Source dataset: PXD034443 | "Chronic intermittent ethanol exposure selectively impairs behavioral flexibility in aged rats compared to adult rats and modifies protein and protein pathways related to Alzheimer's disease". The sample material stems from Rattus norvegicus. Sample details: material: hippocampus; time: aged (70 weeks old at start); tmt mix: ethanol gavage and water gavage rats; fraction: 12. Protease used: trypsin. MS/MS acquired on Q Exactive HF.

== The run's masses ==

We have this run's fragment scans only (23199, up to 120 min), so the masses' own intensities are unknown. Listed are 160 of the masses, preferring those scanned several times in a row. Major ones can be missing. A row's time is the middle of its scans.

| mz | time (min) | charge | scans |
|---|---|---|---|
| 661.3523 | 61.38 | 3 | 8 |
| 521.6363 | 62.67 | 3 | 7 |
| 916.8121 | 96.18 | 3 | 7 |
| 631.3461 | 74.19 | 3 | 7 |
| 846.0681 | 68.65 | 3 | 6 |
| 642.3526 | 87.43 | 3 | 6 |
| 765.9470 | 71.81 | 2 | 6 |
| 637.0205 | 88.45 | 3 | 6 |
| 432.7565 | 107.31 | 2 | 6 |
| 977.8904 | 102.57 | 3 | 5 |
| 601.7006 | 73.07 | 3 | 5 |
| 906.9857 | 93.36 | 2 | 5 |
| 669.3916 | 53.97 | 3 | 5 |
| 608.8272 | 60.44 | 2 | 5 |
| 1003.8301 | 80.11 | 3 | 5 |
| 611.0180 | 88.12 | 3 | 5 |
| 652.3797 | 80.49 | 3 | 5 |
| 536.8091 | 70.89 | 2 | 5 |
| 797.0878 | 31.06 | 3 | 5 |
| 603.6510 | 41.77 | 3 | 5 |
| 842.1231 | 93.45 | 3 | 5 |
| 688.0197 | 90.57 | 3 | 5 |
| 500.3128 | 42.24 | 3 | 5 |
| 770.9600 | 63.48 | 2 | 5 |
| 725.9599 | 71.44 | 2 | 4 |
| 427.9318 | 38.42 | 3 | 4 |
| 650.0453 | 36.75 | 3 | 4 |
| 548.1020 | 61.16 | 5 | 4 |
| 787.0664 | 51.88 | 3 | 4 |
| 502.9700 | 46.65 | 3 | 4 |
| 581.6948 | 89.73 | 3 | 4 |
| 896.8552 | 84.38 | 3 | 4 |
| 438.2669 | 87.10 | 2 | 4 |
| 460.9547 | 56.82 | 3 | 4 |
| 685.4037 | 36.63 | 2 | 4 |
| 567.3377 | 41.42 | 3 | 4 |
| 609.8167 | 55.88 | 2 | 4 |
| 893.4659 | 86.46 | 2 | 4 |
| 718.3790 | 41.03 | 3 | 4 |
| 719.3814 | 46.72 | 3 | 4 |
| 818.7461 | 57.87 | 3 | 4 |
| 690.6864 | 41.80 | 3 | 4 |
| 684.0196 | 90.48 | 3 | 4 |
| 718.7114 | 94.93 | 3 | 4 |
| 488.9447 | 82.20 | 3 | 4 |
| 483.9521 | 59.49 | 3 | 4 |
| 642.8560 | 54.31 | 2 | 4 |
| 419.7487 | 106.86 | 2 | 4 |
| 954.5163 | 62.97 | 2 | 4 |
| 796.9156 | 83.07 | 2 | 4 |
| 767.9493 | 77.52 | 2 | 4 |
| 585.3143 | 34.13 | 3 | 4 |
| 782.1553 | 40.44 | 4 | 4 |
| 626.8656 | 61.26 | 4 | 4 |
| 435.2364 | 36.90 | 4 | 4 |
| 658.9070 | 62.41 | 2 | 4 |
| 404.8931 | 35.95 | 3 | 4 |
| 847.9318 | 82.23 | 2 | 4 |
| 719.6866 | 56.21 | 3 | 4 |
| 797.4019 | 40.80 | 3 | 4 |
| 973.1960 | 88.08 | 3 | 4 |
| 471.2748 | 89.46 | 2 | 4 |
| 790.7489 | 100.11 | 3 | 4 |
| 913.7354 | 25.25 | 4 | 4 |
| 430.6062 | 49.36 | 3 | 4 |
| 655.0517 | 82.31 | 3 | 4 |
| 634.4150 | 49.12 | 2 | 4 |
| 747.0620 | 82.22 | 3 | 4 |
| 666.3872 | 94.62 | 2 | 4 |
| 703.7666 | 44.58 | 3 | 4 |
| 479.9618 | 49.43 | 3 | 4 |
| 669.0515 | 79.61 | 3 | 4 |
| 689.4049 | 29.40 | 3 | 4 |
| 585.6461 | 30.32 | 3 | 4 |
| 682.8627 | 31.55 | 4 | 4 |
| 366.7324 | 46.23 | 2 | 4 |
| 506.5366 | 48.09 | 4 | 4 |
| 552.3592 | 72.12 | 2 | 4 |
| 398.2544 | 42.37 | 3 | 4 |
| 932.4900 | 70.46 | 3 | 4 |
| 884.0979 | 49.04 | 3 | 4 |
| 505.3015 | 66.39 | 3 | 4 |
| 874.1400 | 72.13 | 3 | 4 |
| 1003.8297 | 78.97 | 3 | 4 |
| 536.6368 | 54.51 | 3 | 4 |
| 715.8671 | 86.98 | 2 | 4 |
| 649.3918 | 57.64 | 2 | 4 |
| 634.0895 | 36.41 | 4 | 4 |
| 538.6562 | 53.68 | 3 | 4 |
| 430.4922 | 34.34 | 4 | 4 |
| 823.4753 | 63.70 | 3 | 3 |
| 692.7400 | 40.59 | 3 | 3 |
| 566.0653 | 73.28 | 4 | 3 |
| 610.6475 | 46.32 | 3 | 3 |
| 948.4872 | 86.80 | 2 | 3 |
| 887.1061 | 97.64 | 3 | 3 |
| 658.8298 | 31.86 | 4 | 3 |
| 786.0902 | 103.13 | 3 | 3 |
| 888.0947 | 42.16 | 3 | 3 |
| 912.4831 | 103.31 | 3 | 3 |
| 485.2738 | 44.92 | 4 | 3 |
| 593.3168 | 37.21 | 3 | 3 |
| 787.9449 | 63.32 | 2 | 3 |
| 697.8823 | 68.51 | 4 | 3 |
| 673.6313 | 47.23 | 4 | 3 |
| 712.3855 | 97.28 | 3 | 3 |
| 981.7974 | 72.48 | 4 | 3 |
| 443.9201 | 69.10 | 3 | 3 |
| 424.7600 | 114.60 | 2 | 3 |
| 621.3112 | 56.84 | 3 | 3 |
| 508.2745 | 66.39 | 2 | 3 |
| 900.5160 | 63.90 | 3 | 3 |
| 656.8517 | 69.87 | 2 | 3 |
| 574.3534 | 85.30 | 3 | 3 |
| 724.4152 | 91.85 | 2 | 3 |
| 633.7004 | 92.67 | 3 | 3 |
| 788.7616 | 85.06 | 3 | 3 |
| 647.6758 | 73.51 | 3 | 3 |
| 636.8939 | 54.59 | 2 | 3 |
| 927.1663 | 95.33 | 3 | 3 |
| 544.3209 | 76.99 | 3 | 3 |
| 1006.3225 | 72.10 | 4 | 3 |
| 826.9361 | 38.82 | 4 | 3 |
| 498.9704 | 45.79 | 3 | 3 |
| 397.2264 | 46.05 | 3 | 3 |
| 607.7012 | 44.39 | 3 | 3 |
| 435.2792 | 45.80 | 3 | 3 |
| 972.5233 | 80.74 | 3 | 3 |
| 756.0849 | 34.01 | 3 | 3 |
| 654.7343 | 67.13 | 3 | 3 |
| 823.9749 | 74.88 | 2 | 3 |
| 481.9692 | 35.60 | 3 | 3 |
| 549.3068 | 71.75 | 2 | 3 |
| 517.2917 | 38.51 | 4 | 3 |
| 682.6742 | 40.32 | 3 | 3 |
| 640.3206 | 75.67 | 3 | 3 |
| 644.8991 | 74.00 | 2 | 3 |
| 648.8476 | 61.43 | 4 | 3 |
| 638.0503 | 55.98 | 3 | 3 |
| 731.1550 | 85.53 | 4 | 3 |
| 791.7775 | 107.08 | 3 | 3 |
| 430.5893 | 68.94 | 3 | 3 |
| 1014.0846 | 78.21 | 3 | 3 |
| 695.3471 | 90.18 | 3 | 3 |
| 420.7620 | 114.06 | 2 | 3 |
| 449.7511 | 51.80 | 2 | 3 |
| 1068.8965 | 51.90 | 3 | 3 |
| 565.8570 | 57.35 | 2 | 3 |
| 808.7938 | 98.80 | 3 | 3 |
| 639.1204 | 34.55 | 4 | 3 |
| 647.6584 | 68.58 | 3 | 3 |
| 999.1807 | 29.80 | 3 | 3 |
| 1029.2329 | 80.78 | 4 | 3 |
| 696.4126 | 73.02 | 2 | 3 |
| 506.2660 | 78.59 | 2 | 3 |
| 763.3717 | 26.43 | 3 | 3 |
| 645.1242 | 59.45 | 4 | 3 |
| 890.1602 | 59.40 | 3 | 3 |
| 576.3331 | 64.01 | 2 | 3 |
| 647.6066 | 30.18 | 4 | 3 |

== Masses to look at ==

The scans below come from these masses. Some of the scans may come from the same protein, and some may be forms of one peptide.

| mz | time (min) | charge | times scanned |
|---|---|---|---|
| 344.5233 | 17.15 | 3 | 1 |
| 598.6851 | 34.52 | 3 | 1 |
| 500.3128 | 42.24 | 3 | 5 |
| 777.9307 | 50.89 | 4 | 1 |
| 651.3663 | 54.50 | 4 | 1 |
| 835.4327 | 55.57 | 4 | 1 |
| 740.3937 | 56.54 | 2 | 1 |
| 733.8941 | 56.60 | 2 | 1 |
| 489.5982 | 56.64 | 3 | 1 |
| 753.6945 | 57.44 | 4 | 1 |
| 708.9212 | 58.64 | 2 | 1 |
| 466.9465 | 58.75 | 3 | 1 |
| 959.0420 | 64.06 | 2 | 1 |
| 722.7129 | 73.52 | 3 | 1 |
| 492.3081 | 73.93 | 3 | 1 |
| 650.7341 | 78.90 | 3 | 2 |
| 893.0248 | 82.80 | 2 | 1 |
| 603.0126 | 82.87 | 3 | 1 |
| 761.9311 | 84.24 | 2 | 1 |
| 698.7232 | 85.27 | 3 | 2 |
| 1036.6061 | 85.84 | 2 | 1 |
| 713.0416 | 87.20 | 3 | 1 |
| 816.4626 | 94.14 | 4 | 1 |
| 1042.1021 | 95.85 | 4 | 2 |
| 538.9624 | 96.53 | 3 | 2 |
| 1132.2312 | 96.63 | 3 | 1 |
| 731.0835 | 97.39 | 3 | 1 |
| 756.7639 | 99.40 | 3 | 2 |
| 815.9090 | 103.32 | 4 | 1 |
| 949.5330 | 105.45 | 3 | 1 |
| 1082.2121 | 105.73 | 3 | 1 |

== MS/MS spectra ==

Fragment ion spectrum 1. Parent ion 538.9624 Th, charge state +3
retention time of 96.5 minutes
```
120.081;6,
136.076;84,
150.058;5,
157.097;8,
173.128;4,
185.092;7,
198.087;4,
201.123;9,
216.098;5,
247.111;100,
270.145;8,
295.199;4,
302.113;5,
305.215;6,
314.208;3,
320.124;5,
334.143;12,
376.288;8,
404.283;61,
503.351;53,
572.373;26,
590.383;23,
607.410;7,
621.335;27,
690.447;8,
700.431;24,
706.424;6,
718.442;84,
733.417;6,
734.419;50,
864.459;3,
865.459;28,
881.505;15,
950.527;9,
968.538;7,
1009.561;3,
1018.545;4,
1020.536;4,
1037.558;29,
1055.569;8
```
Assigned peaks:
y1 150.058
y2 247.111
y3 334.143
b1 404.283
b2 503.351
b3 590.383
b4 718.442
b5 881.505
b6 968.538
b7 1055.569
b3-H2O 572.373
b4-H2O 700.431
b6-H2O 950.527
b7-H2O 1037.558
a1 376.288
a4 690.447
int. SP-CO 157.097
int. SL-CO 173.128
int. SP 185.092
int. SQ-H2O 198.087
int. SL 201.123
int. SQ 216.098
int. SLL 314.208
immonium Y 136.076
whole tag 305.215
Best hit: [+304.2071]-VVSQYSSLLSPM
Reliability: 0.99
Protein: T-complex protein 1 subunit delta (Cct4, Q7TPB1)

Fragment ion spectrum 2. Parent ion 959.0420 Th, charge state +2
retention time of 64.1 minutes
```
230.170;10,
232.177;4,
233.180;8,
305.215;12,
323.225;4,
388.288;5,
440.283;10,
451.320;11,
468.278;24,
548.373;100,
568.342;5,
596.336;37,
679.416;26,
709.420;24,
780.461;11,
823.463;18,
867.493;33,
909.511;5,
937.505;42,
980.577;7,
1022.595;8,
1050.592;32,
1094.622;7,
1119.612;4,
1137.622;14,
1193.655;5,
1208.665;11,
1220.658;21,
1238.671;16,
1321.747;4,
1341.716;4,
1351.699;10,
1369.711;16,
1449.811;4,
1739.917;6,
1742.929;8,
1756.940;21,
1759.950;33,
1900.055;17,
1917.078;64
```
Assigned peaks:
y1 451.320
y2 548.373
y3 679.416
y4 780.461
y5 867.493
y6 980.577
y7 1094.622
y8 1208.665
y9 1321.747
y10 1449.811
b1 468.278
b2 596.336
b3 709.420
b4 823.463
b5 937.505
b6 1050.592
b7 1137.622
b8 1238.671
b9 1369.711
b7-H2O 1119.612
b8-H2O 1220.658
b9-H2O 1351.699
a1 440.283
a2 568.342
a5 909.511
a6 1022.595
a9 1341.716
prec 1917.078
whole tag 305.215
Best hit: [+304.2071]-YQINNISTMPK[+304.2071]
Reliability: 0.99
Protein: Tight junction protein ZO-1 (Tjp1, A0A0G2K2P5)

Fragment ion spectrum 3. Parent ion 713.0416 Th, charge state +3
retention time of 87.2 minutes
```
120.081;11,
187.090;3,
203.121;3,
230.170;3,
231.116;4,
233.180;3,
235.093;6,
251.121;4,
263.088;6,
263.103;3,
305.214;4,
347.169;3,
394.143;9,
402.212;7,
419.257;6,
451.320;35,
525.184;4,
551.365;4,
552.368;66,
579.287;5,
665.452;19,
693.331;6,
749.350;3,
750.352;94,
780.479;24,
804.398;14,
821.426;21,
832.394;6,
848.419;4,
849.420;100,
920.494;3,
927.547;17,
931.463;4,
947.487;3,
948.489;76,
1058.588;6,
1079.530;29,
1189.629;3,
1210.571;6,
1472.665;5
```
Assigned peaks:
y1 451.320
y2 552.368
y3 665.452
y4 780.479
y5 927.547
y6 1058.588
y7 1189.629
b1 419.257
b2 579.287
b3 693.331
b4 750.352
b5 849.420
b6 948.489
b7 1079.530
b8 1210.571
b10 1472.665
b5-NH3 832.394
b6-NH3 931.463
a5 821.426
a6 920.494
int. VM-CO 203.121
int. VM 231.116
int. MM-CO 235.093
int. MM 263.088
int. FD 263.103
int. MFD 394.143
int. MMFD 525.184
immonium F 120.081
whole tag 305.214
Best hit: [+304.2071]-NC[+57.0215]NGVVMMFDITK[+304.2071]
Reliability: 0.99
Protein: Rab-like protein 6 (Rabl6, A6JT87)

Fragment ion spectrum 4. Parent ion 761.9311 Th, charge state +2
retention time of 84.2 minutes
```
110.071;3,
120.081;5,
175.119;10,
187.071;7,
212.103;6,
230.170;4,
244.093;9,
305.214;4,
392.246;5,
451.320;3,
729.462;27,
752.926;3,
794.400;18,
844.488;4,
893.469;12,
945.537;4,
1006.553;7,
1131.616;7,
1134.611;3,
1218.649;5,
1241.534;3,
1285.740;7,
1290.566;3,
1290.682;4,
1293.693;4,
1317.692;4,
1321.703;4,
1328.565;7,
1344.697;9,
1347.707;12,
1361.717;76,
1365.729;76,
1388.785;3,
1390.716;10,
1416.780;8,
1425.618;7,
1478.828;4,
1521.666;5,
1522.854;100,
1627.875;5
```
Assigned peaks:
y1 175.119
y6 729.462
y7 844.488
y8 945.537
y9 1131.616
b1 392.246
b4 794.400
b5 893.469
b6 1006.553
b7 1134.611
prec-H2O++ 752.926
prec 1522.854
whole tag 305.214
Best hit: [+304.2071]-SWTDVIQTLR
Reliability: 0.50
Other contenders: [+304.2071]-SWTDVIQTIR, 0.50
Mass alone cannot separate the I and L versions.
Protein: LINE-1 retrotransposable element ORF1 protein (Q6TUE5)

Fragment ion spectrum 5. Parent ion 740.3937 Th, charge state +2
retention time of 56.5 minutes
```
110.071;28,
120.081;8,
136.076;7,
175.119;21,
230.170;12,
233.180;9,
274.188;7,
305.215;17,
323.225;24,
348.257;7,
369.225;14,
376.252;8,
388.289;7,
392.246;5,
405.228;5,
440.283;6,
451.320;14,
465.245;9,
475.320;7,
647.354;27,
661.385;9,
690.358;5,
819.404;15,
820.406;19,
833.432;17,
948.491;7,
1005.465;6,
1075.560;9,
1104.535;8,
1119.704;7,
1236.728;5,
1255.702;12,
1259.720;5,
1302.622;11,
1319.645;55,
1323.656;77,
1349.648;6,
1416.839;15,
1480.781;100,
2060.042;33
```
Assigned peaks:
y1 175.119
y2 274.188
y3 405.228
y5 647.354
y7 819.404
y9 1005.465
y10 1104.535
b1 376.252
b2 475.320
b4 661.385
b6 833.432
b8 1075.560
a1 348.257
whole tag 305.215
Best hit: [+304.2071]-AVADGDLEMVR
Reliability: 0.99
Protein: Ankyrin repeat domain 27 (Ankrd27, A0A8I5ZNY3)

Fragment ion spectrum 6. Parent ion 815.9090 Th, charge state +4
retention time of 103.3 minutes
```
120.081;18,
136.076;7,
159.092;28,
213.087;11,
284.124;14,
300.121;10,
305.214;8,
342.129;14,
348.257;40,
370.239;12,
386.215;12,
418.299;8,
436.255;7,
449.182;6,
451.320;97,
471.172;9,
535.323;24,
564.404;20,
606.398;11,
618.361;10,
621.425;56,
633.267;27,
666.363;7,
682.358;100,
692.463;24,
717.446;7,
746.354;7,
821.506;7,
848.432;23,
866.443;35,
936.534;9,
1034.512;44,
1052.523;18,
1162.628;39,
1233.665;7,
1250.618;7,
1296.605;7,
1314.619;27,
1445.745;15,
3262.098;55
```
Assigned peaks:
y1 451.320
y2 564.404
y3 621.425
y4 692.463
y5 821.506
y6 936.534
y8 1162.628
y9 1233.665
y11 1445.745
b1 436.255
b2 535.323
b3 682.358
b5 866.443
b6 1052.523
b8 1314.619
b3-CH4SO 618.361
b5-H2O 848.432
b6-H2O 1034.512
b8-CH4SO 1250.618
b8-H2O 1296.605
int. PD 213.087
int. PDA 284.124
int. SPD 300.121
int. PED 342.129
int. WFD 449.182
int. PEDE 471.172
int. PSWFD 633.267
int. PSWFDL 746.354
immonium F 120.081
immonium W 159.092
whole tag 305.214
Best hit: [+304.2071]-MVM[+15.9949]PSWFDLMGLSPDAPEDEAGIK[+304.2071]
Reliability: 0.99
Protein: Acyl-protein thioesterase 2 (Lypla2, Q9QYL8)

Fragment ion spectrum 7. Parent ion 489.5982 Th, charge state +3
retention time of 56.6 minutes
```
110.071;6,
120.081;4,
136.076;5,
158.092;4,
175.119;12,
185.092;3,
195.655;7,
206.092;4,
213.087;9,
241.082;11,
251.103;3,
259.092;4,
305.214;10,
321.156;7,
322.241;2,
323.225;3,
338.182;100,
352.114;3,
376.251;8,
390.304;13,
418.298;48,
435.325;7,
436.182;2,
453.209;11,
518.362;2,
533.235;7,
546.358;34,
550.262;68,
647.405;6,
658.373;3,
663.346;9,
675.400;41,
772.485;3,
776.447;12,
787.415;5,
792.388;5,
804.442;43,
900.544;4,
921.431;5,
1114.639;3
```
Assigned peaks:
y1 175.119
y2 338.182
y3 453.209
y4 550.262
y5 663.346
y6 792.388
y7 921.431
b1 418.298
b2 546.358
b3 675.400
b4 804.442
y1-NH3 158.092
y2-NH3 321.156
y3-NH3 436.182
y4-NH3 533.235
b3-NH3 658.373
b4-NH3 787.415
a1 390.304
a2 518.362
a3 647.405
a4 776.447
int. PD-CO 185.092
int. PD 213.087
int. EE-H2O 241.082
int. EE 259.092
immonium Y 136.076
whole tag 305.214
Best hit: [+304.2071]-IQEEIPDYR
Reliability: 0.99
Protein: Phosphoribosyl pyrophosphate synthase-associated protein 2 (Prpsap2, O08618)

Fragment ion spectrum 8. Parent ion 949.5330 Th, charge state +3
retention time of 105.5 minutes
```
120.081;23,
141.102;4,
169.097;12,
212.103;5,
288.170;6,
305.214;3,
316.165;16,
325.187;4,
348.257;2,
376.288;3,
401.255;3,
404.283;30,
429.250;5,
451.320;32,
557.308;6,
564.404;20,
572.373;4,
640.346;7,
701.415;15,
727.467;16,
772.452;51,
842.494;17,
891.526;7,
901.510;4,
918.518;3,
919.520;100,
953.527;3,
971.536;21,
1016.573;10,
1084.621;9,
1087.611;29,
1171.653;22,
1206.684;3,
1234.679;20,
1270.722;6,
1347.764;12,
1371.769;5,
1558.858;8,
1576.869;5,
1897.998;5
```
Assigned peaks:
y1 451.320
y2 564.404
y3 727.467
y4 842.494
y5 971.536
y6 1084.621
y7 1171.653
y8 1270.722
y9 1371.769
b1 404.283
b3 572.373
b4 701.415
b5 772.452
b6 919.520
b7 1016.573
b8 1087.611
b9 1234.679
b10 1347.764
b12 1576.869
y5-H2O 953.527
b6-H2O 901.510
b12-H2O 1558.858
a1 376.288
a6 891.526
a9 1206.684
int. PA-CO 141.102
int. PA 169.097
int. AFP 316.165
int. PAFL 429.250
int. PAFLQ 557.308
immonium F 120.081
whole tag 305.214
Best hit: [+304.2071]-VPAEAFPAFLQTVSLEDYLK[+304.2071]
Reliability: 0.99
Protein: NADH dehydrogenase (ubiquinone) complex I, assembly factor 6 (Ndufaf6, D3ZN43)

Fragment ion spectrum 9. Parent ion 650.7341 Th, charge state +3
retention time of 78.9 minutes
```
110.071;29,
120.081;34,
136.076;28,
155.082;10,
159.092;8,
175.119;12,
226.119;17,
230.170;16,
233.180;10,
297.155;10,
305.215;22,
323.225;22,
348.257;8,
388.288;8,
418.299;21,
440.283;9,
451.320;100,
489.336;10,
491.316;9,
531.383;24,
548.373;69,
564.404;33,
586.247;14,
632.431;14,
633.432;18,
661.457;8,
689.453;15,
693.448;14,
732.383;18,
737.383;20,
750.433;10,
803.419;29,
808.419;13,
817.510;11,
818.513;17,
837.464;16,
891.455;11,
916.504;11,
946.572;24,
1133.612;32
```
Assigned peaks:
y1 451.320
y2 564.404
y3 693.448
b1 418.299
b2 531.383
b3 632.431
b4 689.453
b5 817.510
a4 661.457
whole tag 305.215
Best hit: [+304.2071]-LLTGQQLAQEIK[+304.2071]
Reliability: 0.99
Protein: RING finger protein 112 (Rnf112, O70418)

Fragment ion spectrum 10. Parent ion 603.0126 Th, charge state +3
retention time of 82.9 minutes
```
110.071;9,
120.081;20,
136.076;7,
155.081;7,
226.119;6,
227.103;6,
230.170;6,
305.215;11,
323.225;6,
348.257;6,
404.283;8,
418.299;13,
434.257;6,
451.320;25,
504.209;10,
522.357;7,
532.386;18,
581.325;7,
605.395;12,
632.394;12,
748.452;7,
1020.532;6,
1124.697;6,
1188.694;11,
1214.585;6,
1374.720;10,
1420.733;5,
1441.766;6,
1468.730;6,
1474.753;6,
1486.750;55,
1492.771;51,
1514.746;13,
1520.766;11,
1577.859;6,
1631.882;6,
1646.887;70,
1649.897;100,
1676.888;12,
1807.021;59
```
Assigned peaks: no ion series assigned
Best hit: no confident match

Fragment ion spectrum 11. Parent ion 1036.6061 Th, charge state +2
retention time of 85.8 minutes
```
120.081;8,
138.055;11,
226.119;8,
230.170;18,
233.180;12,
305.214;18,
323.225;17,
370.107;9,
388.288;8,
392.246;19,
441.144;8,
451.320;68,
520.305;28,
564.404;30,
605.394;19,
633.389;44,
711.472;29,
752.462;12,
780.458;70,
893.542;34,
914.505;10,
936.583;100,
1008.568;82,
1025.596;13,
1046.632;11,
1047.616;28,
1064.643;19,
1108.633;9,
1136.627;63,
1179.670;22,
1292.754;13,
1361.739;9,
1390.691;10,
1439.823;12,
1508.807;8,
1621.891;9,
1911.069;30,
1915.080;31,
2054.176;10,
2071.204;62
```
Assigned peaks:
y1 451.320
y2 564.404
y3 711.472
y5 936.583
y6 1064.643
y7 1179.670
y8 1292.754
y9 1439.823
b1 392.246
b2 520.305
b3 633.389
b4 780.458
b5 893.542
b6 1008.568
b7 1136.627
b9 1361.739
b10 1508.807
b11 1621.891
y6-NH3 1047.616
a3 605.394
a4 752.462
a7 1108.633
int. QP 226.119
immonium F 120.081
whole tag 305.214
Best hit: [+304.2071]-SQLFIDQPQFLK[+304.2071]
Reliability: 0.99
Protein: Teneurin transmembrane protein 3 (Tenm3, A0ABK0M886)

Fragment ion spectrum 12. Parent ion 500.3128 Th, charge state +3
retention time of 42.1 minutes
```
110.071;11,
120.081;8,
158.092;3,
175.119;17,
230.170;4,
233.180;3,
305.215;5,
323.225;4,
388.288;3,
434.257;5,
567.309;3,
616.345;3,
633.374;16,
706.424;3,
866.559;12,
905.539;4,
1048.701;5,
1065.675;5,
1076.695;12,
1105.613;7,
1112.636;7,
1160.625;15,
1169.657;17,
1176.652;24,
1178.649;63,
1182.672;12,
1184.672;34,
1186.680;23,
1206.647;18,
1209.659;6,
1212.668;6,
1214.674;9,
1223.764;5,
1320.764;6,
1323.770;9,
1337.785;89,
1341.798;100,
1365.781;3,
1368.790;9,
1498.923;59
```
Assigned peaks:
y1 175.119
y5 633.374
y6 1065.675
b1 434.257
b2 866.559
b4 1076.695
b5 1223.764
y1-NH3 158.092
y5-NH3 616.345
a4 1048.701
prec 1498.923
immonium F 120.081
whole tag 305.215
Best hit: [+304.2071]-EK[+304.2071]PLFTR
Reliability: 0.90
Protein: Membrane-associated guanylate kinase, WW and PDZ domain-containing protein 2 (Magi2, O88382)

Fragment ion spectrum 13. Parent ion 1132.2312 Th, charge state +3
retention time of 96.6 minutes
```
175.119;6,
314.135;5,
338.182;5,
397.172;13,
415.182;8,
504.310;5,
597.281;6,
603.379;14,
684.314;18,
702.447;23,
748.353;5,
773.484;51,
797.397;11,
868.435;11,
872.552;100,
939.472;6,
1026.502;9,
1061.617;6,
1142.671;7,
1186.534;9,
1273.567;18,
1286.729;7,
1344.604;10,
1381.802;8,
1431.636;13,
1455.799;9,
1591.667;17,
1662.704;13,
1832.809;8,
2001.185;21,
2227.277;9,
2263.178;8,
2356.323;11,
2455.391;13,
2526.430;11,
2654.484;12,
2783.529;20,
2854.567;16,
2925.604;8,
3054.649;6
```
Assigned peaks:
y1 175.119
y2 338.182
y4 597.281
y5 684.314
y6 797.397
y7 868.435
y8 939.472
y9 1026.502
y10 1186.534
y11 1273.567
y12 1344.604
y13 1431.636
y14 1591.667
y15 1662.704
y17 1832.809
b3 504.310
b4 603.379
b5 702.447
b6 773.484
b7 872.552
b11 1286.729
b12-H2O 1381.802
int. PTD 314.135
int. PTDT 415.182
Best hit: [+304.2071]-AGAVVAVPTDTLYGLAC[+57.0215]SASC[+57.0215]SAALSC[+57.0215]VYR
Reliability: 0.99
Protein: Threonylcarbamoyl-AMP synthase (Yrdc, Q499R4)

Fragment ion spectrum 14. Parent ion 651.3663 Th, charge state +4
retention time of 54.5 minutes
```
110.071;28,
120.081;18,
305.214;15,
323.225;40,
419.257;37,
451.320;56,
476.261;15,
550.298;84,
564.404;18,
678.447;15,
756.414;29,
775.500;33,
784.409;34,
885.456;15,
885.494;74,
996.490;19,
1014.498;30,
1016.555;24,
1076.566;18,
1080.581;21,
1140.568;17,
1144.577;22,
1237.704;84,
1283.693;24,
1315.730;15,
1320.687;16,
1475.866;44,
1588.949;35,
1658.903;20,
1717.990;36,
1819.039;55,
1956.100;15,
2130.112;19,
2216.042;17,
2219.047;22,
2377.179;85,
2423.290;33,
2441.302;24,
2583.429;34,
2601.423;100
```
Assigned peaks:
y4 476.261
y8 885.494
y11 1475.866
y12 1588.949
y13 1717.990
y14 1819.039
y15 1956.100
b1 419.257
b2 550.298
b4 784.409
b5 885.456
b6 1014.498
b6-H2O 996.490
a4 756.414
immonium H 110.071
immonium F 120.081
whole tag 305.214
Best hit: [+304.2071]-NMPHTELGTK[+304.2071]PLQAPGFR
Reliability: 0.99
Protein: Membrane-associated guanylate kinase, WW and PDZ domain-containing protein 2 (Magi2, O88382)

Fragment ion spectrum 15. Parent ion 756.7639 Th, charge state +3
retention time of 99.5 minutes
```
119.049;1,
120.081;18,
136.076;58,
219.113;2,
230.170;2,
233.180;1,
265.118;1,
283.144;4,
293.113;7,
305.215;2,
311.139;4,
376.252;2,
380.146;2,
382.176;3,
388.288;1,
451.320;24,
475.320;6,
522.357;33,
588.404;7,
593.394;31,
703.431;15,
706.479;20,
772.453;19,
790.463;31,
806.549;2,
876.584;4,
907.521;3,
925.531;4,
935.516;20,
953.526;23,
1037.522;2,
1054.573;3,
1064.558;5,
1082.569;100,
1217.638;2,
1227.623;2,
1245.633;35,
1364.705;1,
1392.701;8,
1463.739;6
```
Assigned peaks:
y1 451.320
y2 522.357
y3 593.394
y4 706.479
y6 876.584
b1 376.252
b2 475.320
b3 588.404
b4 703.431
b5 790.463
b6 953.526
b7 1082.569
b8 1245.633
b9 1392.701
b10 1463.739
b5-H2O 772.453
b6-H2O 935.516
b7-H2O 1064.558
b8-H2O 1227.623
a6 925.531
a7 1054.573
a8 1217.638
a9 1364.705
int. FA 219.113
int. YE-CO 265.118
int. YF-CO 283.144
int. YE 293.113
int. YF 311.139
int. SYE 380.146
int. YFA 382.176
immonium F 120.081
immonium Y 136.076
whole tag 305.215
Best hit: [+304.2071]-AVLDSYEYFAVLAAK[+304.2071]
Reliability: 0.99
Protein: Small ribosomal subunit protein uS10m (Mrps10, Q7TQ82)

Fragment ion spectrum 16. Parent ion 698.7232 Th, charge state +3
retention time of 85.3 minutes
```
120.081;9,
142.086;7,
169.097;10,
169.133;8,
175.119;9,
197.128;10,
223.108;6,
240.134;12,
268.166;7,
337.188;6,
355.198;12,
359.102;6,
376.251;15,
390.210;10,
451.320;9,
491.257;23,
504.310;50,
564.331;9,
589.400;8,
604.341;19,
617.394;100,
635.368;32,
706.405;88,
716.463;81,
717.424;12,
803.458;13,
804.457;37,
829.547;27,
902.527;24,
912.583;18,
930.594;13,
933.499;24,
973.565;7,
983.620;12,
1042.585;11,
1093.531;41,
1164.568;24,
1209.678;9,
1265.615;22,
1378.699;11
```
Assigned peaks:
y1 175.119
y3 390.210
y4 491.257
y5 604.341
y6 717.424
y7 804.457
y8 933.499
y9 1093.531
y10 1164.568
y11 1265.615
y12 1378.699
b1 376.251
b2 504.310
b3 617.394
b4 716.463
b5 829.547
b6 930.594
b6-H2O 912.583
b7-H2O 983.620
a3 589.400
Best hit: [+304.2071]-AQLVLTAC[+57.0215]ESLLTSQR
Reliability: 0.99
Protein: Inverted formin 2 (Inf2, A0ABK0LVR6)

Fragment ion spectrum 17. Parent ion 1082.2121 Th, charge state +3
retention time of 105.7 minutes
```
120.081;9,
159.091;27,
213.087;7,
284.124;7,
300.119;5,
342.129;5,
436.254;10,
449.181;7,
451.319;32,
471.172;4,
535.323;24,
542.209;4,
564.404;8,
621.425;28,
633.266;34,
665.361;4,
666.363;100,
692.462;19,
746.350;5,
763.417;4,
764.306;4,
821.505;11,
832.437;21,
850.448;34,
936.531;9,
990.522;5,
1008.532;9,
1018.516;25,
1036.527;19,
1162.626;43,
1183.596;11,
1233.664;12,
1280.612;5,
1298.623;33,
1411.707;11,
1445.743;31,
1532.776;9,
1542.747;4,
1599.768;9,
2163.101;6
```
Relative to scan 6, this peptide measures about 15.99 Da lighter. Shared peaks include that scan's y2, y3, y4, y5, y6, y8, y9 and y11. Shifted by that mass: scan 6's b3 to 666.363, b5 to 850.448, b6 to 1036.527, b8 to 1298.623.
Assigned peaks:
y1 451.319
y2 564.404
y3 621.425
y4 692.462
y5 821.505
y6 936.531
y8 1162.626
y9 1233.664
y11 1445.743
y12 1532.776
b1 436.254
b2 535.323
b3 666.363
b4 763.417
b5 850.448
b6 1036.527
b7 1183.596
b8 1298.623
b9 1411.707
b10 1542.747
b11 1599.768
b5-H2O 832.437
b6-H2O 1018.516
b8-H2O 1280.612
a6 1008.532
int. PD 213.087
int. PDA 284.124
int. SPD 300.119
int. PED 342.129
int. WFD 449.181
int. PEDE 471.172
int. PEDEA 542.209
int. PSWFD 633.266
int. PSWFDL 746.350
immonium F 120.081
immonium W 159.091
Best hit: [+304.2071]-MVMPSWFDLMGLSPDAPEDEAGIK[+304.2071]
Reliability: 0.99
Protein: Acyl-protein thioesterase 2 (Lypla2, Q9QYL8)

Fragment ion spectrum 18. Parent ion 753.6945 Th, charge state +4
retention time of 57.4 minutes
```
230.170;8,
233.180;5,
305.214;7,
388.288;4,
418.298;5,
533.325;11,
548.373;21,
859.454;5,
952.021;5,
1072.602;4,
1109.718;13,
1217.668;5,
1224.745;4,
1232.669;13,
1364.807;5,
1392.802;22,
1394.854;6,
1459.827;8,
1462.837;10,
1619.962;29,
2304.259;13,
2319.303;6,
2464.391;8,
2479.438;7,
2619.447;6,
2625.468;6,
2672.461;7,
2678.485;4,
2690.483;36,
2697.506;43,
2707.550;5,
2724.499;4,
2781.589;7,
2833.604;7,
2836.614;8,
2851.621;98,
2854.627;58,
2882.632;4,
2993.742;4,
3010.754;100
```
Assigned peaks:
y2 548.373
y4 1109.718
y5 1224.745
y7 1394.854
y9 1619.962
y13 2479.438
b1 418.298
b2 533.325
b4 859.454
b6 1392.802
b11++ 952.021
b13 2464.391
a6 1364.807
whole tag 305.214
Best hit: [+304.2071]-LDYYTK[+304.2071]PQGLDK[+304.2071]EPK[+304.2071]
Reliability: 0.99
Protein: Ankyrin repeat and MYND domain containing 2 (Ankmy2, A0ABK0LW01)

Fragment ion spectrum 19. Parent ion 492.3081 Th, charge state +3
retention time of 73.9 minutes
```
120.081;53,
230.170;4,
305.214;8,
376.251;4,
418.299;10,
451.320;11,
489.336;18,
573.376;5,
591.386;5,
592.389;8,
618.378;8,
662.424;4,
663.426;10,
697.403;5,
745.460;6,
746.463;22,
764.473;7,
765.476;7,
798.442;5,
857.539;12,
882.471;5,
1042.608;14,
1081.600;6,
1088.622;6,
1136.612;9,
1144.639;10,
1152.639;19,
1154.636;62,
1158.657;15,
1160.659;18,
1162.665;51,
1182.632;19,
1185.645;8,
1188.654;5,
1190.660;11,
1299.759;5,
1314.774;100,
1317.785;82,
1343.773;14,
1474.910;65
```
Assigned peaks: no ion series assigned
Best hit: none found

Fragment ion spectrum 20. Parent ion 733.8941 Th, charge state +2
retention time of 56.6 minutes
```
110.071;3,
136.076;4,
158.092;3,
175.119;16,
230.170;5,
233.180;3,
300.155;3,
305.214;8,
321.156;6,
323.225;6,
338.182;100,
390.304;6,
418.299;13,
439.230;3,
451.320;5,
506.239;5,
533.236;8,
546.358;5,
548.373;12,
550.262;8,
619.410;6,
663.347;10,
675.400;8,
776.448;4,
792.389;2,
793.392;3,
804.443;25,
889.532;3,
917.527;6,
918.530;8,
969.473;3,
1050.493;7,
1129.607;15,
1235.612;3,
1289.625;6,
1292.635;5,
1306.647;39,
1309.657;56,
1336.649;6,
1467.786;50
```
The same neutral mass as scan 7, in a different charge state and at about the same time. Shared peaks include that scan's b2, b3, b4, y1, y2, y4, y5 and y6.
Assigned peaks:
y1 175.119
y2 338.182
y4 550.262
y5 663.347
y6 792.389
b1 418.299
b2 546.358
b3 675.400
b4 804.443
b5 917.527
b7 1129.607
y1-NH3 158.092
y2-NH3 321.156
y4-NH3 533.236
a1 390.304
a4 776.448
a5 889.532
immonium Y 136.076
whole tag 305.214
Best hit: [+304.2071]-IQEEIPDYR
Reliability: 0.99
Protein: Phosphoribosyl pyrophosphate synthase-associated protein 2 (Prpsap2, O08618)

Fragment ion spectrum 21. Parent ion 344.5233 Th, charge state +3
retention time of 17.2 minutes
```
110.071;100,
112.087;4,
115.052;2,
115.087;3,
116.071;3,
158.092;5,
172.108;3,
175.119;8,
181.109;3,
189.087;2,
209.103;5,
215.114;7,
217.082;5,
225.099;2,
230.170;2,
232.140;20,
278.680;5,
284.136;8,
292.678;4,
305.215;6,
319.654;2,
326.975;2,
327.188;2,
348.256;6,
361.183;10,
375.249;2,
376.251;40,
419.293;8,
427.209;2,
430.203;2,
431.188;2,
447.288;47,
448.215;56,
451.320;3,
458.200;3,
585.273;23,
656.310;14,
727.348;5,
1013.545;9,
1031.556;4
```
Assigned peaks:
y1 175.119
y2 232.140
y3 361.183
y4 448.215
y5 585.273
y6 656.310
b1 376.251
b2 447.288
b3++ 292.678
y1-NH3 158.092
y2-NH3 215.114
y4-H2O 430.203
y4-NH3 431.188
y5-H2O++ 284.136
y6-H2O++ 319.654
b4-H2O++ 327.188
a1 348.256
a2 419.293
prec 1031.556
int. AH-CO 181.109
int. SE-CO 189.087
int. AH 209.103
int. SE 217.082
int. HS 225.099
immonium H 110.071
immonium R-NH3 112.087
whole tag 305.215
Best hit: [+304.2071]-AAHSEGR
Reliability: 0.99
Protein: T-complex protein 1 subunit beta (Cct2, Q5XIM9)

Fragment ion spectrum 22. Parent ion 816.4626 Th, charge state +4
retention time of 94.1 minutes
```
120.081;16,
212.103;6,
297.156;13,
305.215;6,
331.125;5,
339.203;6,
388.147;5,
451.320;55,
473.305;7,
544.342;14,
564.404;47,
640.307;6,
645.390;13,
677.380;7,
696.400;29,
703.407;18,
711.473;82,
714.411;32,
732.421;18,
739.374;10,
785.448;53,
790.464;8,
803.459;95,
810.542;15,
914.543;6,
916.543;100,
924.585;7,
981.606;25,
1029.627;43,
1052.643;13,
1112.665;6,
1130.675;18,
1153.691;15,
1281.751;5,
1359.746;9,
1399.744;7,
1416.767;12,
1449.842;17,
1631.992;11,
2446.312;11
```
Assigned peaks:
y1 451.320
y2 564.404
y3 711.473
y4 810.542
y5 924.585
y6 981.606
y7 1052.643
y8 1153.691
y9 1281.751
y11 1449.842
b2 473.305
b3 544.342
b4 645.390
b5 732.421
b6 803.459
b7 916.543
b8 1029.627
b9 1130.675
b11 1359.746
b12 1416.767
b5-H2O 714.411
b6-H2O 785.448
b9-H2O 1112.665
b12-NH3 1399.744
int. NP 212.103
int. PAQ 297.156
int. TND 331.125
int. TNDG 388.147
immonium F 120.081
whole tag 305.215
Best hit: [+304.2071]-PAATSAIITNDGIGINPAQTAGNVFLK[+304.2071]
Reliability: 0.98
Protein: Ubiquitin-fold modifier 1 (Ufm1, Q5BJP3)

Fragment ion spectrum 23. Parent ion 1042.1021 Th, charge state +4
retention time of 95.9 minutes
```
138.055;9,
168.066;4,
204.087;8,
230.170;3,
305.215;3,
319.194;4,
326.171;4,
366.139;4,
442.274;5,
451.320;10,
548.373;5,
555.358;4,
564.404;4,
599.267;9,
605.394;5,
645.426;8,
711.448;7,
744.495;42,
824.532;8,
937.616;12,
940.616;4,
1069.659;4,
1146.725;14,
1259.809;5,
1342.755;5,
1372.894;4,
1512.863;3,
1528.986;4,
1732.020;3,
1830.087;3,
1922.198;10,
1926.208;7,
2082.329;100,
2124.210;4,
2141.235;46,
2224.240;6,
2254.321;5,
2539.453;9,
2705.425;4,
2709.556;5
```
Assigned peaks:
y1 451.320
y2 548.373
y9 1732.020
b3 645.426
b4 744.495
b6 940.616
b7 1069.659
b10 1342.755
b12 1512.863
y13-H2O 2124.210
int. PVE 326.171
int. PVESAD 599.267
whole tag 305.215
Best hit: [+304.2071]-LQVVPVESADLGIGDLIPVDVNHLNIC[+57.0215]K[+304.2071]PK[+304.2071]
Reliability: 0.90
Protein: Protein SERAC1 (Serac1, A0ABK0L0E4)

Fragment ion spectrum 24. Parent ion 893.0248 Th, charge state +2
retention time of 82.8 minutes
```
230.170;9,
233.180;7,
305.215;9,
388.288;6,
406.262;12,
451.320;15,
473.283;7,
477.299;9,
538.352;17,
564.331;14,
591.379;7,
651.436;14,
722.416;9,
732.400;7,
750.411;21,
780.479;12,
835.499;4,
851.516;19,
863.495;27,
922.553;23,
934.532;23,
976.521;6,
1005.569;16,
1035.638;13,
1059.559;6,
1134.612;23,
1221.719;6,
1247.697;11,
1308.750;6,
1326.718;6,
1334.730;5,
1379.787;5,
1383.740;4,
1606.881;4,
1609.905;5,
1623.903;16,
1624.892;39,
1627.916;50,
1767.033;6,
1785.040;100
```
Assigned peaks:
y1 451.320
y2 538.352
y3 651.436
y4 780.479
y5 851.516
y6 922.553
y7 1035.638
y8 1221.719
y9 1308.750
y10 1379.787
b1 406.262
b2 477.299
b3 564.331
b4 750.411
b5 863.495
b6 934.532
b7 1005.569
b8 1134.612
b9 1247.697
b10 1334.730
b4-H2O 732.400
a4 722.416
a5 835.499
prec 1785.040
whole tag 305.215
Best hit: [+304.2071]-TASWLAAELSK[+304.2071]
Reliability: 0.99
Protein: RNA helicase (Ddx19a, A0A8J8Y6U2)

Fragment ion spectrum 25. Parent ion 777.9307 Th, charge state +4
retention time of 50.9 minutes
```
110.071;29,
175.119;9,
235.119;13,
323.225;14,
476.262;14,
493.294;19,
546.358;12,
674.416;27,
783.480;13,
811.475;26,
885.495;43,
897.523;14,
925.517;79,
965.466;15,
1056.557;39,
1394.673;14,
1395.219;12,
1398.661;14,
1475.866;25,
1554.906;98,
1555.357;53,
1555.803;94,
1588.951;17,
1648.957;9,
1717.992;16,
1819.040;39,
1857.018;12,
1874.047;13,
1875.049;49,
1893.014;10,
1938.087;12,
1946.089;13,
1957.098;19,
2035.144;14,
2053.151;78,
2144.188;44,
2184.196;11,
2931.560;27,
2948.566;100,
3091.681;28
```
Relative to scan 14, the neutral mass is about 506.26 Da heavier. Shared peaks include scan 14's y4, y8, y11, y12, y13 and y14. Shifted by that mass: that scan's b1 to 925.517 (b5 here), b2 to 1056.557 (b6 here).
Assigned peaks:
y1 175.119
y4 476.262
y8 885.495
y11 1475.866
y12 1588.951
y13 1717.992
y14 1819.040
y16 2053.151
y17 2184.196
b2 546.358
b3 674.416
b4 811.475
b5 925.517
b6 1056.557
y15-H2O 1938.087
y16-H2O 2035.144
a4 783.480
a5 897.523
int. PH 235.119
immonium H 110.071
Best hit: [+304.2071]-LQQHNMPHTELGTK[+304.2071]PLQAPGFR
Reliability: 0.99
Protein: Membrane-associated guanylate kinase, WW and PDZ domain-containing protein 2 (Magi2, O88382)

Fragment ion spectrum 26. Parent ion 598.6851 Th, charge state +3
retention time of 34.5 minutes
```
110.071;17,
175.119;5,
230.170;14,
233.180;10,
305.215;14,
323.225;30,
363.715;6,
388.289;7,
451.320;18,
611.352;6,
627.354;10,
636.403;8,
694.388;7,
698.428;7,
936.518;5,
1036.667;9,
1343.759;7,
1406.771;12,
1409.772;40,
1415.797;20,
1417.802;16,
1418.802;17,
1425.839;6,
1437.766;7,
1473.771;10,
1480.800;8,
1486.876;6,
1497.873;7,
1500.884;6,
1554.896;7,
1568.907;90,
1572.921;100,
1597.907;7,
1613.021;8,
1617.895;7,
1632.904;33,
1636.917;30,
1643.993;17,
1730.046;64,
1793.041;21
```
Assigned peaks:
y1 451.320
y2 611.352
b4 1036.667
y3-CH4SO 694.388
y5-CH4SO 936.518
y6-NH3 1415.797
whole tag 305.215
Best hit: [+304.2071]-GK[+304.2071]LEM[+15.9949]C[+57.0215]K[+304.2071]
Reliability: 0.90
Protein: Ankyrin repeat and MYND domain containing 2 (Ankmy2, A0ABK0LW01)

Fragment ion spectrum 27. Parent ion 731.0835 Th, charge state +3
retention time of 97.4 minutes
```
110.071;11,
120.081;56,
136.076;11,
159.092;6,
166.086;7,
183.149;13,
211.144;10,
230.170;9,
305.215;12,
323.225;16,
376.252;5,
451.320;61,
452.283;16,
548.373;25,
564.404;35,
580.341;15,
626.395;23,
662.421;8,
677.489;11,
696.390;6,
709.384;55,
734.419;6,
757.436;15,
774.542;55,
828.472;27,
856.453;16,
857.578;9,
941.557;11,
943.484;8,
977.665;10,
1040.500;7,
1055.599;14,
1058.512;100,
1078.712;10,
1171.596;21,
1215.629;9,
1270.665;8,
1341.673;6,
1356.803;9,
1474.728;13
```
Assigned peaks:
y1 451.320
y2 564.404
y3 677.489
y4 774.542
b1 452.283
b2 580.341
b3 709.384
b4 856.453
b5 943.484
b6 1058.512
b7 1171.596
b8 1270.665
y5-CH4SO 857.578
b6-H2O 1040.500
int. PL-CO 183.149
int. PL 211.144
immonium F 120.081
whole tag 305.215
Best hit: [+304.2071]-FQEFSDIVM[+15.9949]PLIK[+304.2071]
Reliability: 0.99
Protein: Ecm29 proteasome adaptor and scaffold (Ecpas, A0A8I6A123)

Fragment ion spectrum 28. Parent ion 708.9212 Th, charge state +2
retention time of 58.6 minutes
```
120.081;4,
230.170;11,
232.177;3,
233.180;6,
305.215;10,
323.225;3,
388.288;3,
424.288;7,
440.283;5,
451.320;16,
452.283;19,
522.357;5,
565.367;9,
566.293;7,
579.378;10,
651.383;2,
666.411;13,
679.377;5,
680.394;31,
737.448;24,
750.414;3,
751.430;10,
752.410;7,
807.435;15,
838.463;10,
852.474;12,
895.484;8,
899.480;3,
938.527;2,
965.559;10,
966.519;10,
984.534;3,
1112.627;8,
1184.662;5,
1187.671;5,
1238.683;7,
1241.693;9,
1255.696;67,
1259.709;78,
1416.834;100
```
Assigned peaks:
y1 451.320
y2 522.357
y3 579.378
y4 666.411
y5 737.448
y6 852.474
y7 965.559
b1 452.283
b2 565.367
b3 680.394
b4 751.430
b5 838.463
b6 895.484
b7 966.519
a1 424.288
a7 938.527
prec 1416.834
immonium F 120.081
whole tag 305.215
Best hit: [+304.2071]-FLDASGAK[+304.2071]
Reliability: 0.99
Protein: eIF5-mimic protein 2 (Bzw1, Q6P7P5)

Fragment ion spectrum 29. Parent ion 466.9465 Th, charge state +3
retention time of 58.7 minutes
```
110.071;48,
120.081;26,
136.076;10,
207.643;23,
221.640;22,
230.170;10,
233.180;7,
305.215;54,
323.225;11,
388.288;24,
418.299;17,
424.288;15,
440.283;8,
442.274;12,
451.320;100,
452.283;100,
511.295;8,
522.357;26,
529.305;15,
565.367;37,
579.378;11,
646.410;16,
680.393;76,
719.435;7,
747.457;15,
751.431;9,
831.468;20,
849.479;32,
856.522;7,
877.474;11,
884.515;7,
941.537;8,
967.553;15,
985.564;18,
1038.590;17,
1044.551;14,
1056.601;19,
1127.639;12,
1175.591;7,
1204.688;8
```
Relative to scan 28, the neutral mass is about 18.01 Da lighter. Shared peaks include that scan's b1, b2, b3, b4, y1, y2 and y3. Moved by the same mass: scan 28's b6 to 877.474, y5 to 719.435.
Assigned peaks:
y1 451.320
y2 522.357
y3 579.378
y5 719.435
b1 452.283
b2 565.367
b3 680.393
b4 751.431
b6 877.474
a1 424.288
a6 849.479
immonium F 120.081
whole tag 305.215
Best hit: [+304.2071]-FLDAS[-18.0106]GAK[+304.2071]
Reliability: 0.90
Protein: eIF5-mimic protein 2 (Bzw1, Q6P7P5)

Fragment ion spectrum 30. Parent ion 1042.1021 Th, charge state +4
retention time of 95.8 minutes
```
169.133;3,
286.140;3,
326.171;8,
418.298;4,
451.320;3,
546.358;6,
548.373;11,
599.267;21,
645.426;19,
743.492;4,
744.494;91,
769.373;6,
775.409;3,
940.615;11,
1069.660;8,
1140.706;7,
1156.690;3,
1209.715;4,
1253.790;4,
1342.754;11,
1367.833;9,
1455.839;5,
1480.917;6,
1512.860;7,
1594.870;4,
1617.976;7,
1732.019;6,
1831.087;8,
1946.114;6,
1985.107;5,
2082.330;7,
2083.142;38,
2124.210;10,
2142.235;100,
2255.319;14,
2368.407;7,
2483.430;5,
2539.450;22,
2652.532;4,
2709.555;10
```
The same precursor as scan 23 and at about the same time. The peaks in common include scan 23's b4, b6, b7, b10, b12, y1, y2 and y9.
Assigned peaks:
y1 451.320
y2 548.373
y4 1140.706
y5 1253.790
y6 1367.833
y7 1480.917
y8 1617.976
y9 1732.019
y10 1831.087
y11 1946.114
y13 2142.235
y14 2255.319
y15 2368.407
y16 2483.430
b1 418.298
b2 546.358
b3 645.426
b4 744.494
b6 940.615
b7 1069.660
b8 1156.690
b10 1342.754
b11 1455.839
b12 1512.860
y13-H2O 2124.210
b9-H2O 1209.715
int. DLG 286.140
int. PVE 326.171
int. PVESAD 599.267
Best hit: [+304.2071]-LQVVPVESADLGIGDLIPVDVNHLNIC[+57.0215]K[+304.2071]PK[+304.2071]
Reliability: 0.99
Protein: Protein SERAC1 (Serac1, A0ABK0L0E4)

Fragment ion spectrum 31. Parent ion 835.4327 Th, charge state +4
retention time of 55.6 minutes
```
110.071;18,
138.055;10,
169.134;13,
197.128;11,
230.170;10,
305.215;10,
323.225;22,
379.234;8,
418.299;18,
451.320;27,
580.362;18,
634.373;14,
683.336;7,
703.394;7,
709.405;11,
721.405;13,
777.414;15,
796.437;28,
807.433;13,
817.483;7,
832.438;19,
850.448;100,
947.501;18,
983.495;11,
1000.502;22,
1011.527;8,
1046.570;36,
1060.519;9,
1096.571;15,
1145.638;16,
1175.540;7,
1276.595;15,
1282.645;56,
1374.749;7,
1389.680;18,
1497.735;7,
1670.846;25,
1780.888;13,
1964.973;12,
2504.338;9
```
Assigned peaks:
y1 451.320
y2 580.362
y3 709.405
y4 796.437
y6 1011.527
y9 1282.645
y11 1497.735
y14 1780.888
y16 1964.973
b3 634.373
b4 721.405
b5 850.448
b6 947.501
b7 1046.570
b8 1145.638
b10 1374.749
b4-H2O 703.394
b5-H2O 832.438
int. PV-CO 169.134
int. PV 197.128
whole tag 305.215
Best hit: [+304.2071]-TEVSEPVVTQPSPSVSQPSSSQSEEK[+304.2071]
Reliability: 0.99
Protein: AN1-type zinc finger protein 5 (Zfand5, B5DF11)

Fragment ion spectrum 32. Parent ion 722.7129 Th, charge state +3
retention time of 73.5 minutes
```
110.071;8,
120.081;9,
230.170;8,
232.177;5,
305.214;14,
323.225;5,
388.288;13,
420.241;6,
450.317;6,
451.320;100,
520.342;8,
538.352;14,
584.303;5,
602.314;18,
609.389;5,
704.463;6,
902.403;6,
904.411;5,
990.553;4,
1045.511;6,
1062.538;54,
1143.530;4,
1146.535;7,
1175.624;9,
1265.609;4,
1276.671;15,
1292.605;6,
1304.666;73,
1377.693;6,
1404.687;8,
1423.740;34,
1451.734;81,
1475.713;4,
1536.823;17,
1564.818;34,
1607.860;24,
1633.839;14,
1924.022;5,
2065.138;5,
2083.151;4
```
Assigned peaks:
y1 451.320
y2 602.314
b1 420.241
b6 1062.538
b7 1175.624
b8 1304.666
b9 1451.734
b10 1564.818
y2-H2O 584.303
b6-NH3 1045.511
a8 1276.671
a9 1423.740
a10 1536.823
immonium F 120.081
whole tag 305.214
Best hit: [+304.2071]-DIEREDIEFIC[+47.9847]K[+304.2071]
Reliability: 0.90
Protein: T-complex protein 1 subunit delta (Cct4, Q7TPB1)

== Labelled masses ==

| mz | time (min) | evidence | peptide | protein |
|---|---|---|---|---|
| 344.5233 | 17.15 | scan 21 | [+304.2071]-AAHSEGR | Cct2 |
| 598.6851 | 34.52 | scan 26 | [+304.2071]-GK[+304.2071]LEM[+15.9949]C[+57.0215]K[+304.2071] | Ankmy2 |
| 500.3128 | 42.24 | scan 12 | [+304.2071]-EK[+304.2071]PLFTR | Magi2 |
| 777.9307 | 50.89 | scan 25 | [+304.2071]-LQQHNMPHTELGTK[+304.2071]PLQAPGFR | Magi2 |
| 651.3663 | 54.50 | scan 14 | [+304.2071]-NMPHTELGTK[+304.2071]PLQAPGFR | Magi2 |
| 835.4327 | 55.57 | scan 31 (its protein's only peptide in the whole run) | [+304.2071]-TEVSEPVVTQPSPSVSQPSSSQSEEK[+304.2071] | Zfand5 (rests on one peptide) |
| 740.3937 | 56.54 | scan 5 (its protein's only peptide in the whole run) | [+304.2071]-AVADGDLEMVR | Ankrd27 (rests on one peptide) |
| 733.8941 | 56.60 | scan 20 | [+304.2071]-IQEEIPDYR | Prpsap2 |
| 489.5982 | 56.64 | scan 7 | [+304.2071]-IQEEIPDYR | Prpsap2 |
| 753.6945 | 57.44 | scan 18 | [+304.2071]-LDYYTK[+304.2071]PQGLDK[+304.2071]EPK[+304.2071] | Ankmy2 |
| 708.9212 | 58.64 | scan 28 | [+304.2071]-FLDASGAK[+304.2071] | Bzw1 |
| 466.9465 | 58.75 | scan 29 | [+304.2071]-FLDAS[-18.0106]GAK[+304.2071] | Bzw1 |
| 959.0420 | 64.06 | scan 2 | [+304.2071]-YQINNISTMPK[+304.2071] | Tjp1 |
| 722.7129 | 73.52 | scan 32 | [+304.2071]-DIEREDIEFIC[+47.9847]K[+304.2071] | Cct4 |
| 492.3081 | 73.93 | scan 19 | unknown | - |
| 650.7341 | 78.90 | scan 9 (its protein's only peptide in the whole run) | [+304.2071]-LLTGQQLAQEIK[+304.2071] | Rnf112 (rests on one peptide) |
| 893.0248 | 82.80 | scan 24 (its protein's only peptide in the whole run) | [+304.2071]-TASWLAAELSK[+304.2071] | Ddx19a (rests on one peptide) |
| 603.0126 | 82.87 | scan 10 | unknown | - |
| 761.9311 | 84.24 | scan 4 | [+304.2071]-SWTDVIQTLR (I or L uncertain) | LINE-1 retrotransposable element ORF1 protein (Q6TUE5) |
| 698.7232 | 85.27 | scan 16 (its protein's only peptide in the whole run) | [+304.2071]-AQLVLTAC[+57.0215]ESLLTSQR | Inf2 (rests on one peptide) |
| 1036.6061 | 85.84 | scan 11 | [+304.2071]-SQLFIDQPQFLK[+304.2071] | Tenm3 |
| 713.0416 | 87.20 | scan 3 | [+304.2071]-NC[+57.0215]NGVVMMFDITK[+304.2071] | Rabl6 |
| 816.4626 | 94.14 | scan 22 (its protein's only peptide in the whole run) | [+304.2071]-PAATSAIITNDGIGINPAQTAGNVFLK[+304.2071] | Ufm1 (rests on one peptide) |
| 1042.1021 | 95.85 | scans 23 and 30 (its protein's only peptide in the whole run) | [+304.2071]-LQVVPVESADLGIGDLIPVDVNHLNIC[+57.0215]K[+304.2071]PK[+304.2071] | Serac1 (rests on one peptide) |
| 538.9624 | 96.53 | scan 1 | [+304.2071]-VVSQYSSLLSPM | Cct4 |
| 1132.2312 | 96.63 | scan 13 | [+304.2071]-AGAVVAVPTDTLYGLAC[+57.0215]SASC[+57.0215]SAALSC[+57.0215]VYR | Yrdc |
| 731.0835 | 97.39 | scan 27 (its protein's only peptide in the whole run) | [+304.2071]-FQEFSDIVM[+15.9949]PLIK[+304.2071] | Ecpas (rests on one peptide) |
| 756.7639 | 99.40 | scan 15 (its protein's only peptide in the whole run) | [+304.2071]-AVLDSYEYFAVLAAK[+304.2071] | Mrps10 (rests on one peptide) |
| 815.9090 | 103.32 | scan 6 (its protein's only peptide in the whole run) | [+304.2071]-MVM[+15.9949]PSWFDLMGLSPDAPEDEAGIK[+304.2071] | Lypla2 (rests on one peptide) |
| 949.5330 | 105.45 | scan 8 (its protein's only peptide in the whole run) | [+304.2071]-VPAEAFPAFLQTVSLEDYLK[+304.2071] | Ndufaf6 (rests on one peptide) |
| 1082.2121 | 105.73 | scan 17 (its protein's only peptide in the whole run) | [+304.2071]-MVMPSWFDLMGLSPDAPEDEAGIK[+304.2071] | Lypla2 (rests on one peptide) |

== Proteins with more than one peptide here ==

- Scans 1 and 32: 2 peptides of T-complex protein 1 subunit delta (Cct4, Q7TPB1). These scans cover residues 175-186 and 327-338 of its 539 residues.
- Scans 12, 14 and 25: 3 peptides of Membrane-associated guanylate kinase, WW and PDZ domain-containing protein 2 (Magi2, O88382). These scans cover residues 387-415 of its 1277 residues.
- Scans 18 and 26: 2 peptides of Ankyrin repeat and MYND domain containing 2 (Ankmy2, A0ABK0LW01). These scans cover residues 121-127 and 205-219 of its 500 residues.